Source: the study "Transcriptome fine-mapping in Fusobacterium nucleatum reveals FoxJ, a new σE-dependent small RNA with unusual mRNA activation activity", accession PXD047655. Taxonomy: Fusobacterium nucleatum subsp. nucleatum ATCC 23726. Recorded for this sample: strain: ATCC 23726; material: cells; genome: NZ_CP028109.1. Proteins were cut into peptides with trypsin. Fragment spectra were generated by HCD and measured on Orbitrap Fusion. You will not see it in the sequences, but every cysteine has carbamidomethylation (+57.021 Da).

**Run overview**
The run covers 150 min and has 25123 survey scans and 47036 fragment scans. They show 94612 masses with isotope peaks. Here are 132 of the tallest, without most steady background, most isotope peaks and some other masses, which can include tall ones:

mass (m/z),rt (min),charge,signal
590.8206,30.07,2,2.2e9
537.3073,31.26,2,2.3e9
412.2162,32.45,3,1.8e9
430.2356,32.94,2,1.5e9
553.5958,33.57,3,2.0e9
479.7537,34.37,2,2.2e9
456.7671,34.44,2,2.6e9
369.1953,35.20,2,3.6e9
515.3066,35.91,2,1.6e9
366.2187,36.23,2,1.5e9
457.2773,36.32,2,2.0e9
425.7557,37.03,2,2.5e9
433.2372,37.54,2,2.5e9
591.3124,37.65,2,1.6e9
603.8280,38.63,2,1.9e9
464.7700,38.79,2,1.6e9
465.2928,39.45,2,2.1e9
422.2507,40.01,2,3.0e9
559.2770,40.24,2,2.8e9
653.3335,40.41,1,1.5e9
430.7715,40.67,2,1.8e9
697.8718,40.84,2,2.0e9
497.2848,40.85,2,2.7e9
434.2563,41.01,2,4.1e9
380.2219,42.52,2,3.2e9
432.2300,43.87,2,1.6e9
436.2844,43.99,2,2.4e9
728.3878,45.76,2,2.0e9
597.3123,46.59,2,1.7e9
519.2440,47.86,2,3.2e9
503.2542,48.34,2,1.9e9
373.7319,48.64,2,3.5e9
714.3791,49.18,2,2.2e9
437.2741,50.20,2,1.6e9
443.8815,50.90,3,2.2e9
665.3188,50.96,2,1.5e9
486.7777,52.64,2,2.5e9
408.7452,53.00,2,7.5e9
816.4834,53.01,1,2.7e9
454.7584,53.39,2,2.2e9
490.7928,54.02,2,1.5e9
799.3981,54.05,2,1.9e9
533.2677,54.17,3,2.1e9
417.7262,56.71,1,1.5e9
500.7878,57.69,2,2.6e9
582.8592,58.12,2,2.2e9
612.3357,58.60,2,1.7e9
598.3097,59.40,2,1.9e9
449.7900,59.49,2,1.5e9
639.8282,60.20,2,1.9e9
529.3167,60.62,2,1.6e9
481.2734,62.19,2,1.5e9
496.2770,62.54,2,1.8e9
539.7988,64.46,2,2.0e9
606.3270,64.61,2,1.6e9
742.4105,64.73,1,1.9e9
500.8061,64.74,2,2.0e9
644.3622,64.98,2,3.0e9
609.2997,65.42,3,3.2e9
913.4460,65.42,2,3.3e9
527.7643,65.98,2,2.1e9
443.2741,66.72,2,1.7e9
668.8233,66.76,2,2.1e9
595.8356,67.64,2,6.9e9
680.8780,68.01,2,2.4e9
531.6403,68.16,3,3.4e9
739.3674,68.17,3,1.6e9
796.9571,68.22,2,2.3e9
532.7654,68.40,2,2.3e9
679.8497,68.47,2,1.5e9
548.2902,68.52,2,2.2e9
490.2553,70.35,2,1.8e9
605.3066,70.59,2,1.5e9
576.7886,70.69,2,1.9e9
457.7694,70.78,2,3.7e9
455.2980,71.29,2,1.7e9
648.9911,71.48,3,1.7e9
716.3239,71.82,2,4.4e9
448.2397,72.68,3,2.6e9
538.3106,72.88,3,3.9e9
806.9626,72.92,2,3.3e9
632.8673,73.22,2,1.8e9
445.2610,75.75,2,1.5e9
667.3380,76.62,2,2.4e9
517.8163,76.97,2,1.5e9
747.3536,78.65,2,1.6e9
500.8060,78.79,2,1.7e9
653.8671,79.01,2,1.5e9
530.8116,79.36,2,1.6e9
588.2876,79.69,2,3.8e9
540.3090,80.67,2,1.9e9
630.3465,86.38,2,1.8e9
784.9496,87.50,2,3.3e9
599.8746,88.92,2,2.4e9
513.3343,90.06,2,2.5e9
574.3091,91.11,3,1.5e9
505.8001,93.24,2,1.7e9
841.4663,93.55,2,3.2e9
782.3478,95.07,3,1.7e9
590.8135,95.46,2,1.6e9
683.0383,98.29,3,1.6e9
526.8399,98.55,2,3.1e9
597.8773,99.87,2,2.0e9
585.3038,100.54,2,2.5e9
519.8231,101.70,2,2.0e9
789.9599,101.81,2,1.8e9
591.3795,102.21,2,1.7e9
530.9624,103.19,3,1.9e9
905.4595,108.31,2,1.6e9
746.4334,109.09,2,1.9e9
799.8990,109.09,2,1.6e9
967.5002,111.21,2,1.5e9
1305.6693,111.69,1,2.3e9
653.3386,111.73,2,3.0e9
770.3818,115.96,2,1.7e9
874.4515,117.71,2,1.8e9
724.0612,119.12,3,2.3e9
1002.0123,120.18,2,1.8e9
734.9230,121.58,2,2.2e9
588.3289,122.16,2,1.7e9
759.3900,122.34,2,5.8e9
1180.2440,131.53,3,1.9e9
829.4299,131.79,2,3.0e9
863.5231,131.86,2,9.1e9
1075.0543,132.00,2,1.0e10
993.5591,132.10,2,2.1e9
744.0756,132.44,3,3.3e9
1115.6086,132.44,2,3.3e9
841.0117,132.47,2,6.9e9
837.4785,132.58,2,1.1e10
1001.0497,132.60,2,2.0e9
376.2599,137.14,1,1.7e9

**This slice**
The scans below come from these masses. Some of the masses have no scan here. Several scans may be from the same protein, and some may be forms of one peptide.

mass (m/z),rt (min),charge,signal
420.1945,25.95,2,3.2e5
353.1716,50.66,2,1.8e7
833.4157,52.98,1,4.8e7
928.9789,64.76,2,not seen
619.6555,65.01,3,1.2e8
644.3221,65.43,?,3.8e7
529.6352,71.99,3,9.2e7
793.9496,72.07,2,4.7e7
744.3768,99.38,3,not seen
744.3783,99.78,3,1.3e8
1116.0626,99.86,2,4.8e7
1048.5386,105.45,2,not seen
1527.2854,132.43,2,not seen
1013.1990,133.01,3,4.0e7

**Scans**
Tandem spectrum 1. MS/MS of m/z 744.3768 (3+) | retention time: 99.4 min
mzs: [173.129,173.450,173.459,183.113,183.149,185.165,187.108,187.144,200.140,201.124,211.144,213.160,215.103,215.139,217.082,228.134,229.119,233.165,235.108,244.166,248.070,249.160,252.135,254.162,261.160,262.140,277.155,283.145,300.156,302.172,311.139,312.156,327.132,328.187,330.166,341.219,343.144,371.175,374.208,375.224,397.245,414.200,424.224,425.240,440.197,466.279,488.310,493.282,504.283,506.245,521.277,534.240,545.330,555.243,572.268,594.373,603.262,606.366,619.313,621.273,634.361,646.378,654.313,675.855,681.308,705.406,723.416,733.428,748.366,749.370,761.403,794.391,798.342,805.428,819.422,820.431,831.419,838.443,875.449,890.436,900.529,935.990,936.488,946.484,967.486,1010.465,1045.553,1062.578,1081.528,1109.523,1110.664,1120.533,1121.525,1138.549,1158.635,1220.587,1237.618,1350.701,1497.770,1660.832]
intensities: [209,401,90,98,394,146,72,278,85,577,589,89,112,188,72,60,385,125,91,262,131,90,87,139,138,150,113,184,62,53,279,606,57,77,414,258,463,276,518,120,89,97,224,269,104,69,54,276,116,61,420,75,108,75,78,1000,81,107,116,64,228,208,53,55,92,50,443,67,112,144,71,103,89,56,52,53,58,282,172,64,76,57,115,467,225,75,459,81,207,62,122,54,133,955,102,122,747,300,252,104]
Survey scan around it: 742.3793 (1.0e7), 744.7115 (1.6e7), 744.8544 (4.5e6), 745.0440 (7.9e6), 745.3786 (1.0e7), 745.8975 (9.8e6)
Fragment assignments: 173.129 -> a2 | 183.113 -> b2-H2O | 201.124 -> b2 | 244.166 -> y2 | 249.160 -> y4^2 | 341.219 -> y3 | 343.144 -> b3-H2O | 371.175 -> CPL internal | 374.208 -> PLY internal | 424.224 -> LYF internal | 440.197 -> b4-H2O | 521.277 -> PLYF internal | 534.240 -> CPLY internal | 594.373 -> y5 | 619.313 -> y11^2 | 634.361 -> PLYFI internal | 675.855 -> y12^2 | 705.406 -> y6-H2O | 723.416 -> y6 | 733.428 -> PLYFIV internal | 820.431 -> y7-H2O | 838.443 -> y7 | 935.990 -> y16^2 | 936.488 -> y16^2 13C | 967.486 -> y8 | 1081.528 -> y9 | 1120.533 -> y10-H2O | 1121.525 -> y10-NH3 | 1138.549 -> y10 | 1220.587 -> y11-NH3 | 1237.618 -> y11 | 1350.701 -> y12 | 1497.770 -> y13 | 1660.832 -> y14
Peptide call: ISCPLYFIVGNEDEPRPPK (prob. 99%)
Another precursor seems to contribute: DLTIVANDTGLIDK, charge 2, m/z 744.40; its peaks: 229.119 -> b2 | 262.140 -> y2 | 330.166 -> b3 | 375.224 -> y3 | 488.310 -> y4 | 545.330 -> y5 | 646.378 -> y6 | 761.403 -> y7 | 875.449 -> y8 | 946.484 -> y9 | 1045.553 -> y10 | 1158.635 -> y11

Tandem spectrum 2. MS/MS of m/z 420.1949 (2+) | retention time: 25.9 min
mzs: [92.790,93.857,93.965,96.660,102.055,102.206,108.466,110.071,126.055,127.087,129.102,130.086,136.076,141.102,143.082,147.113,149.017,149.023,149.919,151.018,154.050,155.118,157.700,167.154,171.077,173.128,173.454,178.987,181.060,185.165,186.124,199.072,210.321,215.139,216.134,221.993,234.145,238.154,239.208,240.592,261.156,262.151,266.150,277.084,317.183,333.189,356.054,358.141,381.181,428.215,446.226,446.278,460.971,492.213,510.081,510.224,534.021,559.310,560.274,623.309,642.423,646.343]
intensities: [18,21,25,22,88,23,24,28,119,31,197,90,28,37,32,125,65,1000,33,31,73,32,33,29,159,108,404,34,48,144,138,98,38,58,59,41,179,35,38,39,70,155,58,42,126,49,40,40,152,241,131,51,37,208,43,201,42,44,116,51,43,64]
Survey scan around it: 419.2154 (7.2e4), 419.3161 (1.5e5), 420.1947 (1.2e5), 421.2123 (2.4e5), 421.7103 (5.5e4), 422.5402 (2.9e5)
Fragment assignments: 102.055 -> a1 | 129.102 -> y1-H2O | 130.086 -> y1-NH3 | 147.113 -> y1 | 199.072 -> b2-H2O | 216.134 -> y2-H2O | 234.145 -> y2 | 317.183 -> y3-CH4SO | 381.181 -> y3 | 446.226 -> y4-CH4SO | 492.213 -> y4-H2O | 510.224 -> y4 | 559.310 -> y5-CH4SO | 623.309 -> y5 | 646.343 -> y6-CH4SO
Peptide call: ESLEM(+15.99)SK (prob. 99%)

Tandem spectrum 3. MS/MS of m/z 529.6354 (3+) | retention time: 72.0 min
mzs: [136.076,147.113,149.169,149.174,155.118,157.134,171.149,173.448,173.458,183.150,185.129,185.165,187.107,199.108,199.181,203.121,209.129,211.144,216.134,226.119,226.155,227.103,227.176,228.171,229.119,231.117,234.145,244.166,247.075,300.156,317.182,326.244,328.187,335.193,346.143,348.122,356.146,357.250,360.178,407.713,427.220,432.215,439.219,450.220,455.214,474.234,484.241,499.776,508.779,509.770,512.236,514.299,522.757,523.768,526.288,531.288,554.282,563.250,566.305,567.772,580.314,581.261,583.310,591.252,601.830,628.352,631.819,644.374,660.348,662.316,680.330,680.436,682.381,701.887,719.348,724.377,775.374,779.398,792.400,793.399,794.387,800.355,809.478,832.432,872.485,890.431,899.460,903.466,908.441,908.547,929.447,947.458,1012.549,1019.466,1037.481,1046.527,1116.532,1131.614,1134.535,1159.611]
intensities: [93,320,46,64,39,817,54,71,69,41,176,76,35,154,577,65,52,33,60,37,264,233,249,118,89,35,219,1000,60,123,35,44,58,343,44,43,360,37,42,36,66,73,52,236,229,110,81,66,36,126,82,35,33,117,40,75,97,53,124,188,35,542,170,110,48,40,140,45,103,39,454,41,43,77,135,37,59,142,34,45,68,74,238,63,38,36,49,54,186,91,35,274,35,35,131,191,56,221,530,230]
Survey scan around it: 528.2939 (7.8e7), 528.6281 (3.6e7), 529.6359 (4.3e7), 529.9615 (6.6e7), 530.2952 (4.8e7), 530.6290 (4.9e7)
Fragment assignments: 147.113 -> y1 | 157.134 -> a2 | 185.129 -> b2 | 226.155 -> y2-H2O | 244.166 -> y2 | 328.187 -> LDV internal | 357.250 -> y3 | 499.776 -> b9-H2O^2 | 508.779 -> b9^2 | 628.352 -> y11^2 | 660.348 -> b6 | 701.887 -> y12^2 | 775.374 -> b7 | 903.466 -> b8
Peptide call: AIFGRDDKLDVIPK (prob. 99%)

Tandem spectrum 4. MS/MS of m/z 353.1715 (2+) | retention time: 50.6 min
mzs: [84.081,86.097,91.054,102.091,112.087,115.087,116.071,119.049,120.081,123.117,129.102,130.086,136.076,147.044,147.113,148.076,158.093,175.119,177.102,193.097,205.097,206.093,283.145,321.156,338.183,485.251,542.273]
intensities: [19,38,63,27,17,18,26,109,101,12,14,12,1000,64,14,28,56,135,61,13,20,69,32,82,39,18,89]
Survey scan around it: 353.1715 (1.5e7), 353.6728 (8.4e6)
Fragment assignments: no ion series assigned
Peptide call: not identified

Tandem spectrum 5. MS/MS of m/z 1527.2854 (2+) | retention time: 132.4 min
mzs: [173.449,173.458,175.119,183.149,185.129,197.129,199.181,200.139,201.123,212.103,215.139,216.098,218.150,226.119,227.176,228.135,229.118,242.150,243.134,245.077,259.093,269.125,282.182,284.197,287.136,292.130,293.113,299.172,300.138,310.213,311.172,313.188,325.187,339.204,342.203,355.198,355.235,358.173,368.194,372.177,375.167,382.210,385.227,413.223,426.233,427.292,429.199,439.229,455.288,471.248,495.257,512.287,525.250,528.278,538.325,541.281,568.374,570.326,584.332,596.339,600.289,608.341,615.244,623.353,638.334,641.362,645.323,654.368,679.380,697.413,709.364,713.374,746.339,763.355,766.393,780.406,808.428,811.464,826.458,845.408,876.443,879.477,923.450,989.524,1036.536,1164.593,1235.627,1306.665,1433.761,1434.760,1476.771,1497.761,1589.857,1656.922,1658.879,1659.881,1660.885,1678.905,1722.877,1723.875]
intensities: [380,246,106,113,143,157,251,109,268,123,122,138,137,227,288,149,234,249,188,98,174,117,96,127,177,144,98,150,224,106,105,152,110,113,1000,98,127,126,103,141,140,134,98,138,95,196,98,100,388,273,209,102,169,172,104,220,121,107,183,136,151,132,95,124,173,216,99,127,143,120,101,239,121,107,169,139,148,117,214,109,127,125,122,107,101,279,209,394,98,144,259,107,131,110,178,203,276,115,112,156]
Fragment assignments: 199.181 -> a2 | 200.139 -> y2-H2O | 201.123 -> y2-NH3 | 218.150 -> y2 | 227.176 -> b2 | 299.172 -> IAN internal | 300.138 -> PMA internal | 313.188 -> AIQ internal | 339.204 -> IPQ internal | 342.203 -> b3 | 355.235 -> IQI internal | 372.177 -> IEE internal | 413.223 -> PMAI internal | 427.292 -> a4 | 455.288 -> b4 | 471.248 -> DLIE internal | 495.257 -> y4-NH3 | 512.287 -> y4 | 525.250 -> PQPMA internal | 541.281 -> PMAIQ internal | 568.374 -> b5 | 638.334 -> PQPMAI internal | 654.368 -> PMAIQI internal | 697.413 -> b6 | 709.364 -> y6-CH4SO | 780.406 -> y7-CH4SO | 826.458 -> b7 | 989.524 -> b8 | 1433.761 -> y13-CH4SO | 1434.760 -> y13-CH4SO 13C | 1497.761 -> y13 | 1658.879 -> y15-CH4SO | 1659.881 -> y15-CH4SO 13C | 1660.885 -> y15-CH4SO 13C2 | 1722.877 -> y15 | 1723.875 -> y15 13C
Peptide call: LLDLIEEYQTIPQPMAIQIANM(+15.99)FFAK (prob. 50%) / LLDLIEEYQTIPQPM(+15.99)AIQIANMFFAK (prob. 40%)
Too few site-determining ions to place the modification firmly.

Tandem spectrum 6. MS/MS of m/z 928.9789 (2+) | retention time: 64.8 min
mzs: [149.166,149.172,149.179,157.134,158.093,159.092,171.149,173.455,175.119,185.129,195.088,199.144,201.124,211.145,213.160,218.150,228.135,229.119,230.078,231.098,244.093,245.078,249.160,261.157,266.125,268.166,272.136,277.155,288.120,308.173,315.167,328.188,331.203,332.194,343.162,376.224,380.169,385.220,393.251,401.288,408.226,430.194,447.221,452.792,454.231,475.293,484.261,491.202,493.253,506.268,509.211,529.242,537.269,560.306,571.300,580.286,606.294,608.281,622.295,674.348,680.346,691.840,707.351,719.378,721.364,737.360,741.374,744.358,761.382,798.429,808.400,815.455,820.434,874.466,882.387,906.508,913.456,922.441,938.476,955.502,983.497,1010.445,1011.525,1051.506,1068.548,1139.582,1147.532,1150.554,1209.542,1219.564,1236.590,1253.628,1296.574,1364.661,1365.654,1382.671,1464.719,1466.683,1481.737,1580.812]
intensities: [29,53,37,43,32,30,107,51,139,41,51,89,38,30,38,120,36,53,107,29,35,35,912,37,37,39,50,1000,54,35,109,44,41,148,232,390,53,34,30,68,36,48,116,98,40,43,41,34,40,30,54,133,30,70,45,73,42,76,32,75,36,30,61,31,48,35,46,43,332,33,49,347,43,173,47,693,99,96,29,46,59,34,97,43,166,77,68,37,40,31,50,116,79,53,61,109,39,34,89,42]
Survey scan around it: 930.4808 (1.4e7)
Fragment assignments: 171.149 -> VV-CO internal | 195.088 -> GH internal | 199.144 -> VV internal | 201.124 -> y2-NH3 | 213.160 -> IV internal | 218.150 -> y2 | 228.135 -> NL internal | 229.119 -> VE internal | 230.078 -> DN internal | 244.093 -> EN internal | 249.160 -> a2 | 266.125 -> AGH internal | 277.155 -> b2 | 308.173 -> GHI internal | 315.167 -> y3-NH3 | 328.188 -> VVE internal | 332.194 -> y3 | 343.162 -> VEN internal | 376.224 -> b3 | 380.169 -> NAGH internal | 430.194 -> y4-NH3 | 447.221 -> y4 | 475.293 -> b4 | 506.268 -> y9^2 | 560.306 -> y5 | 674.348 -> y6 | 691.840 -> y13^2 | 741.374 -> y14^2 | 744.358 -> y7-NH3 | 761.382 -> y7 | 874.466 -> y8 | 955.502 -> a9 | 983.497 -> b9 | 1011.525 -> y9 | 1068.548 -> y10 | 1139.582 -> y11 | 1236.590 -> y12-NH3 | 1253.628 -> y12 | 1364.661 -> y13-H2O | 1365.654 -> y13-NH3 | 1382.671 -> y13 | 1464.719 -> y14-NH3 | 1481.737 -> y14 | 1580.812 -> y15
Peptide call: YIVVENAGHISNLDNAK (prob. 99%)

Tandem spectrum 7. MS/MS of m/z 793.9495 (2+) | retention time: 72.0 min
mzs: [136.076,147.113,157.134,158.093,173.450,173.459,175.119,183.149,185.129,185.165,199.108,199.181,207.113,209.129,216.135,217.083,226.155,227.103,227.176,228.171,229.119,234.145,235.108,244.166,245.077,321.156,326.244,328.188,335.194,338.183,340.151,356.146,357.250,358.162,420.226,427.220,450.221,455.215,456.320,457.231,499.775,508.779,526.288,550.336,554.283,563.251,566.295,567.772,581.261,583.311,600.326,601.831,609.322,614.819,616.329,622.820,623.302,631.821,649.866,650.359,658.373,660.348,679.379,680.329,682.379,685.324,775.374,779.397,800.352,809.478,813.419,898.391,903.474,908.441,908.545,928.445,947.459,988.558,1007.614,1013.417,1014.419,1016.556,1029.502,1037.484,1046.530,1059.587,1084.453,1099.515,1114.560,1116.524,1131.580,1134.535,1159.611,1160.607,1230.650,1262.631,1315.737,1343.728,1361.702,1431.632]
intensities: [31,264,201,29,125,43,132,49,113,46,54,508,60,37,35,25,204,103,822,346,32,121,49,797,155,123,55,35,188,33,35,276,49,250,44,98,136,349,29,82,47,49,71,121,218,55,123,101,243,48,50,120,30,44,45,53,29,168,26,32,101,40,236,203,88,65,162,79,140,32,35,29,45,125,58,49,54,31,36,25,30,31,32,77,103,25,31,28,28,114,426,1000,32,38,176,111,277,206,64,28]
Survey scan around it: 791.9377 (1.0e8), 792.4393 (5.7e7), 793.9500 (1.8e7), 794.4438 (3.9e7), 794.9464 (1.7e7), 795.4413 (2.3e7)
Same neutral mass as scan 3, in a different charge state and at about the same time. Recurring here: that scan's b2, b6, b7, b8, b9^2, y1, y2 and y3.
Fragment assignments: 147.113 -> y1 | 157.134 -> a2 | 185.129 -> b2 | 226.155 -> y2-H2O | 244.166 -> y2 | 328.188 -> LDV internal | 357.250 -> y3 | 456.320 -> y4 | 499.775 -> b9-H2O^2 | 508.779 -> b9^2 | 566.295 -> b10^2 | 660.348 -> b6 | 775.374 -> b7 | 903.474 -> b8 | 988.558 -> a9 | 1016.556 -> b9 | 1114.560 -> b10-NH3 | 1131.580 -> b10 | 1230.650 -> b11 | 1315.737 -> a12 | 1343.728 -> b12
Peptide call: AIFGRDDKLDVIPK (prob. 99%)

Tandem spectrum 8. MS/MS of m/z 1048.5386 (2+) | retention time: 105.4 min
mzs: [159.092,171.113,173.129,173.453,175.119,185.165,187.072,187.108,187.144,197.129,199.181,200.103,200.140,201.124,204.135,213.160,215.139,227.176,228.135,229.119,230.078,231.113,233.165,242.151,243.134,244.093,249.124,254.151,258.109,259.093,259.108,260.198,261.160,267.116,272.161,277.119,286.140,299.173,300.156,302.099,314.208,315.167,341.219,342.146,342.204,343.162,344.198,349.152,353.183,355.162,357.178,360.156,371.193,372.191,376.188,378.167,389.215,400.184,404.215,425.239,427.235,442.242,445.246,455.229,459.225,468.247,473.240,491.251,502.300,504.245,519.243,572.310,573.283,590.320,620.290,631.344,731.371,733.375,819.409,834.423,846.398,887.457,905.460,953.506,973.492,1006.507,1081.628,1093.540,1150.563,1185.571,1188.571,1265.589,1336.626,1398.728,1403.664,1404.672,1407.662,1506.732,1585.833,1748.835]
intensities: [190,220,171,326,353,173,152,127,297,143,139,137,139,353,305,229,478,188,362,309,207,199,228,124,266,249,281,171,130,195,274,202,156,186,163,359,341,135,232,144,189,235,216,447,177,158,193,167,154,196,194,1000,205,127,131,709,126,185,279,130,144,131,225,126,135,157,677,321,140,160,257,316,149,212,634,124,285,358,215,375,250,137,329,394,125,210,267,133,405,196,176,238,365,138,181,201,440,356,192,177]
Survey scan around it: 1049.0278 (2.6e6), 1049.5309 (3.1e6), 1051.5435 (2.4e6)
Fragment assignments: no ion series assigned
Peptide call: unidentified
Seems to contain ions of: EFTLVVAADGSTATLTDAEGK, charge 2, m/z 1048.52; its peaks: 204.135 -> y2 | 277.119 -> b2 | 378.167 -> b3 | 404.215 -> y4 | 491.251 -> b4 | 519.243 -> y5 | 590.320 -> b5 | 620.290 -> y6 | 733.375 -> y7 | 834.423 -> y8 | 905.460 -> y9 | 1006.507 -> y10 | 1093.540 -> y11 | 1150.563 -> y12 | 1265.589 -> y13 | 1336.626 -> y14 | 1407.662 -> y15 | 1506.732 -> y16

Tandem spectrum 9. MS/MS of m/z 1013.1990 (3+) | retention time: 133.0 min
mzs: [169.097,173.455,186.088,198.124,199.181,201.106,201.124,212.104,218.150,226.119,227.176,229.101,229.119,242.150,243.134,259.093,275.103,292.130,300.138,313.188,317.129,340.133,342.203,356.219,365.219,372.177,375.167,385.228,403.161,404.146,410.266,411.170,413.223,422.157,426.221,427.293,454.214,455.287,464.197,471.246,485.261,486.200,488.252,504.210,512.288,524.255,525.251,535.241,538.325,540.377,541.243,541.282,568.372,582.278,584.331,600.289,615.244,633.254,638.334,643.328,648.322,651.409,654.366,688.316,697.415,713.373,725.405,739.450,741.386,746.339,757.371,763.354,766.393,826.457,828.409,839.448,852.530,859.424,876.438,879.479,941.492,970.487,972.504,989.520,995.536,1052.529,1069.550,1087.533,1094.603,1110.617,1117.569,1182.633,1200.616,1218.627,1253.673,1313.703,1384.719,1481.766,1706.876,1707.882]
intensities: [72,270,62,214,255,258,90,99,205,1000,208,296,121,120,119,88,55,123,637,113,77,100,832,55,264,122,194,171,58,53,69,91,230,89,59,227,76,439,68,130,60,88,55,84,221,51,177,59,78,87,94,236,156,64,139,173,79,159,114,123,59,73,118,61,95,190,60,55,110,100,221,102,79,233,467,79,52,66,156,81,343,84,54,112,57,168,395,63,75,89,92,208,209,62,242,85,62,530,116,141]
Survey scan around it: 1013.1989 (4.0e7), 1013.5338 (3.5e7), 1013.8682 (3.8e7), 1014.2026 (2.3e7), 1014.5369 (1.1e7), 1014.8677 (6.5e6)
Fragment assignments: 186.088 -> AN internal | 198.124 -> PQ-CO internal | 199.181 -> a2 | 201.106 -> PM-CO internal | 201.124 -> y2-NH3 | 218.150 -> y2 | 226.119 -> PQ internal | 227.176 -> b2 | 229.101 -> PM internal | 229.119 -> LD internal | 242.150 -> IQ internal | 243.134 -> IE internal | 259.093 -> EE internal | 292.130 -> YQ internal | 300.138 -> PMA internal | 313.188 -> AIQ internal | 317.129 -> ANM internal | 342.203 -> b3 | 356.219 -> LIE internal | 365.219 -> y3 | 372.177 -> IEE internal | 404.146 -> EEY-H2O internal | 413.223 -> PMAI internal | 422.157 -> EEY internal | 427.293 -> a4 | 454.214 -> PQPM internal | 455.287 -> b4 | 464.197 -> ANMF internal | 471.246 -> y8^2 | 485.261 -> LIEE internal | 512.288 -> y4 | 525.251 -> PQPMA internal | 535.241 -> IEEY internal | 540.377 -> a5 | 541.282 -> PMAIQ internal | 568.372 -> b5 | 638.334 -> PQPMAI internal | 643.328 -> y5 | 654.366 -> PMAIQI internal | 697.415 -> b6 | 741.386 -> y13^2 | 757.371 -> y6 | 826.457 -> b7 | 828.409 -> y7 | 941.492 -> y8 | 989.520 -> b8 | 1052.529 -> y9-NH3 | 1069.550 -> y9 | 1182.633 -> y10 | 1200.616 -> b10-H2O | 1218.627 -> b10 | 1253.673 -> y11 | 1313.703 -> b11-H2O | 1384.719 -> y12 | 1481.766 -> y13 | 1706.876 -> y15 | 1707.882 -> y15 13C
Peptide call: LLDLIEEYQTIPQPMAIQIANMFFAK (prob. 99%)

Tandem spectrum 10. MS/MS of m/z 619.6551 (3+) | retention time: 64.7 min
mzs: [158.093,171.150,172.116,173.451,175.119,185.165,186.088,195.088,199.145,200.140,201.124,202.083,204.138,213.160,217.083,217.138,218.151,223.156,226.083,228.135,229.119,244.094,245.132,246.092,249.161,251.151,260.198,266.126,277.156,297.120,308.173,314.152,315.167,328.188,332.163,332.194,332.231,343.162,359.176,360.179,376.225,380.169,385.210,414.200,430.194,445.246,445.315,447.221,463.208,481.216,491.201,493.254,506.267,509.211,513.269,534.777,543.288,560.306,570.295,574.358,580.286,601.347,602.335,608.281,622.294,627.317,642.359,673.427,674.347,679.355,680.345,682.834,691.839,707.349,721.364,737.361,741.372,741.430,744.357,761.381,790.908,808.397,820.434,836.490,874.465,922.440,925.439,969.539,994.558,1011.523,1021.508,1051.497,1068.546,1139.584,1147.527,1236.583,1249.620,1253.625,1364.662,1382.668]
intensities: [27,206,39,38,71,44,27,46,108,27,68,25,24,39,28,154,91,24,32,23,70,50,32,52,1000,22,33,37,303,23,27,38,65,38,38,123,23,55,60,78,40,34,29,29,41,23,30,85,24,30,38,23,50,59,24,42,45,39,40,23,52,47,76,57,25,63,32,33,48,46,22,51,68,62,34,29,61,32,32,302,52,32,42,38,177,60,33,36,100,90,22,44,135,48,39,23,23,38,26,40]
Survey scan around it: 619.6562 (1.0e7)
The same neutral mass as scan 6, in a different charge state and at about the same time. Shared peaks include that scan's y9, y9^2, y10, y11, y12, y13, y13^2 and y14^2.
Fragment assignments: 158.093 -> NA-CO internal | 171.150 -> VV-CO internal | 185.165 -> IV-CO internal | 186.088 -> NA internal | 195.088 -> GH internal | 199.145 -> VV internal | 200.140 -> y2-H2O | 201.124 -> y2-NH3 | 202.083 -> SN internal | 213.160 -> IV internal | 218.151 -> y2 | 223.156 -> HI-CO internal | 226.083 -> EN-H2O internal | 228.135 -> NL internal | 229.119 -> VE internal | 244.094 -> EN internal | 249.161 -> a2 | 251.151 -> HI internal | 266.126 -> AGH internal | 277.156 -> b2 | 308.173 -> GHI internal | 315.167 -> y3-NH3 | 328.188 -> VVE internal | 332.194 -> y3 | 343.162 -> VEN internal | 376.225 -> b3 | 380.169 -> NAGH internal | 414.200 -> VENA internal | 430.194 -> y4-NH3 | 447.221 -> y4 | 506.267 -> y9^2 | 534.777 -> y10^2 | 560.306 -> y5 | 570.295 -> y11^2 | 627.317 -> y12^2 | 674.347 -> y6 | 682.834 -> y13-H2O^2 | 691.839 -> y13^2 | 741.372 -> y14^2 | 744.357 -> y7-NH3 | 761.381 -> y7 | 790.908 -> y15^2 | 874.465 -> y8 | 1011.523 -> y9 | 1068.546 -> y10 | 1139.584 -> y11 | 1253.625 -> y12 | 1364.662 -> y13-H2O | 1382.668 -> y13
Peptide call: YIVVENAGHISNLDNAK (prob. 99%)
Another precursor seems to contribute: MLSAYVEIGKK, charge 2, m/z 619.85; its peaks: 245.132 -> b2 | 332.163 -> b3 | 332.231 -> y3 | 445.315 -> y4 | 574.358 -> y5 | 673.427 -> y6 | 836.490 -> y7 | 994.558 -> y9

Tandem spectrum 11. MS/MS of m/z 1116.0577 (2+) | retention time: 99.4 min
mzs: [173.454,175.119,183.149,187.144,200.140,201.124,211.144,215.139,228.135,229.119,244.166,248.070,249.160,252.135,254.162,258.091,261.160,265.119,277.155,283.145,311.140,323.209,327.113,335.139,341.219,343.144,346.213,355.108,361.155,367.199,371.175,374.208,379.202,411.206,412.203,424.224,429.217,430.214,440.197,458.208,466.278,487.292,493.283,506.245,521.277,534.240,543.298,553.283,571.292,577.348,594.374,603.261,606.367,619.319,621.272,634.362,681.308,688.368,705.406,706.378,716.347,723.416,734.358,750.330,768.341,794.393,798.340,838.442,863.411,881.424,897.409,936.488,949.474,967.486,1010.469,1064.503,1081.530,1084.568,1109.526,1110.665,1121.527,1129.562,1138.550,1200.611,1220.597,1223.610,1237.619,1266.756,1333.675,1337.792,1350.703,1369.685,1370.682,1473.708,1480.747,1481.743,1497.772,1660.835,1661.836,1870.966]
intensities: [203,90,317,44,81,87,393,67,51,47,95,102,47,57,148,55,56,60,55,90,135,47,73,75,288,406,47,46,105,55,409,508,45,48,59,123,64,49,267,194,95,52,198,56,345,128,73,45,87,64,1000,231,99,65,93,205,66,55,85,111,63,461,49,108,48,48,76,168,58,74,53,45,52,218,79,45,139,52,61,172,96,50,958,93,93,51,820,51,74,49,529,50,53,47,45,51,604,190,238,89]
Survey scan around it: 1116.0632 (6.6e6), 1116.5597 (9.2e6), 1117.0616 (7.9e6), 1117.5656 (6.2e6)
The same neutral mass as scan 1, in a different charge state and at about the same time. The peaks in common include scan 1's y8, y9, y10, y11, y11^2, y12, y13 and y14.
Fragment assignments: 183.149 -> PL-CO internal | 201.124 -> b2 | 211.144 -> PL internal | 244.166 -> y2 | 248.070 -> SC internal | 249.160 -> LY-CO internal | 254.162 -> PR internal | 258.091 -> CP internal | 261.160 -> FI internal | 277.155 -> LY internal | 283.145 -> YF-CO internal | 311.140 -> YF internal | 323.209 -> y3-H2O | 341.219 -> y3 | 343.144 -> b3-H2O | 361.155 -> b3 | 371.175 -> CPL internal | 374.208 -> PLY internal | 424.224 -> LYF internal | 430.214 -> a4 | 440.197 -> b4-H2O | 458.208 -> b4 | 521.277 -> PLYF internal | 534.240 -> CPLY internal | 543.298 -> a5 | 553.283 -> b5-H2O | 571.292 -> b5 | 577.348 -> y5-NH3 | 594.374 -> y5 | 619.319 -> y11^2 | 634.362 -> PLYFI internal | 705.406 -> y6-H2O | 716.347 -> b6-H2O | 723.416 -> y6 | 734.358 -> b6 | 838.442 -> y7 | 863.411 -> b7-H2O | 881.424 -> b7 | 949.474 -> y8-H2O | 967.486 -> y8 | 1064.503 -> y9-NH3 | 1081.530 -> y9 | 1121.527 -> y10-NH3 | 1138.550 -> y10 | 1220.597 -> y11-NH3 | 1237.619 -> y11 | 1333.675 -> y12-NH3 | 1350.703 -> y12 | 1480.747 -> y13-NH3 | 1481.743 -> y13-NH3 13C | 1497.772 -> y13 | 1660.835 -> y14 | 1661.836 -> y14 13C | 1870.966 -> y16
Peptide call: ISCPLYFIVGNEDEPRPPK (prob. 99%)

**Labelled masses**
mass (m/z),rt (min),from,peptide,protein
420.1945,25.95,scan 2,ESLEM(+15.99)SK,"Hydrolase, alpha/beta domain protein (D5RCN8)"
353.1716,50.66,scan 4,unlabelled,-
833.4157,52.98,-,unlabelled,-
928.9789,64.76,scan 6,YIVVENAGHISNLDNAK,"Hydrolase, alpha/beta domain protein (D5RCN8)"
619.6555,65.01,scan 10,YIVVENAGHISNLDNAK,"Hydrolase, alpha/beta domain protein (D5RCN8)"
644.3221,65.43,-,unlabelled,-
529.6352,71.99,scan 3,AIFGRDDKLDVIPK,"Hydrolase, alpha/beta domain protein (D5RCN8)"
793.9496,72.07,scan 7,AIFGRDDKLDVIPK,"Hydrolase, alpha/beta domain protein (D5RCN8)"
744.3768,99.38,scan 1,ISCPLYFIVGNEDEPRPPK,"Hydrolase, alpha/beta domain protein (D5RCN8)"
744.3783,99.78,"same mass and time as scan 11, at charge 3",ISCPLYFIVGNEDEPRPPK,"Hydrolase, alpha/beta domain protein (D5RCN8)"
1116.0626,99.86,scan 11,ISCPLYFIVGNEDEPRPPK,"Hydrolase, alpha/beta domain protein (D5RCN8)"
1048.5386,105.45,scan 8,unlabelled,-
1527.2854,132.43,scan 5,LLDLIEEYQTIPQPMAIQIANM(+15.99)FFAK (site uncertain),"Hydrolase, alpha/beta domain protein (D5RCN8)"
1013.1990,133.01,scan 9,LLDLIEEYQTIPQPMAIQIANMFFAK,"Hydrolase, alpha/beta domain protein (D5RCN8)"

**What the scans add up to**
- Scans 1, 2, 3, 5, 6, 7, 9, 10 and 11: 5 peptides of Hydrolase, alpha/beta domain protein (HMPREF0397_0973, D5RCN8). These scans cover residues 127-152, 186-225 and 232-248 of its 260 residues.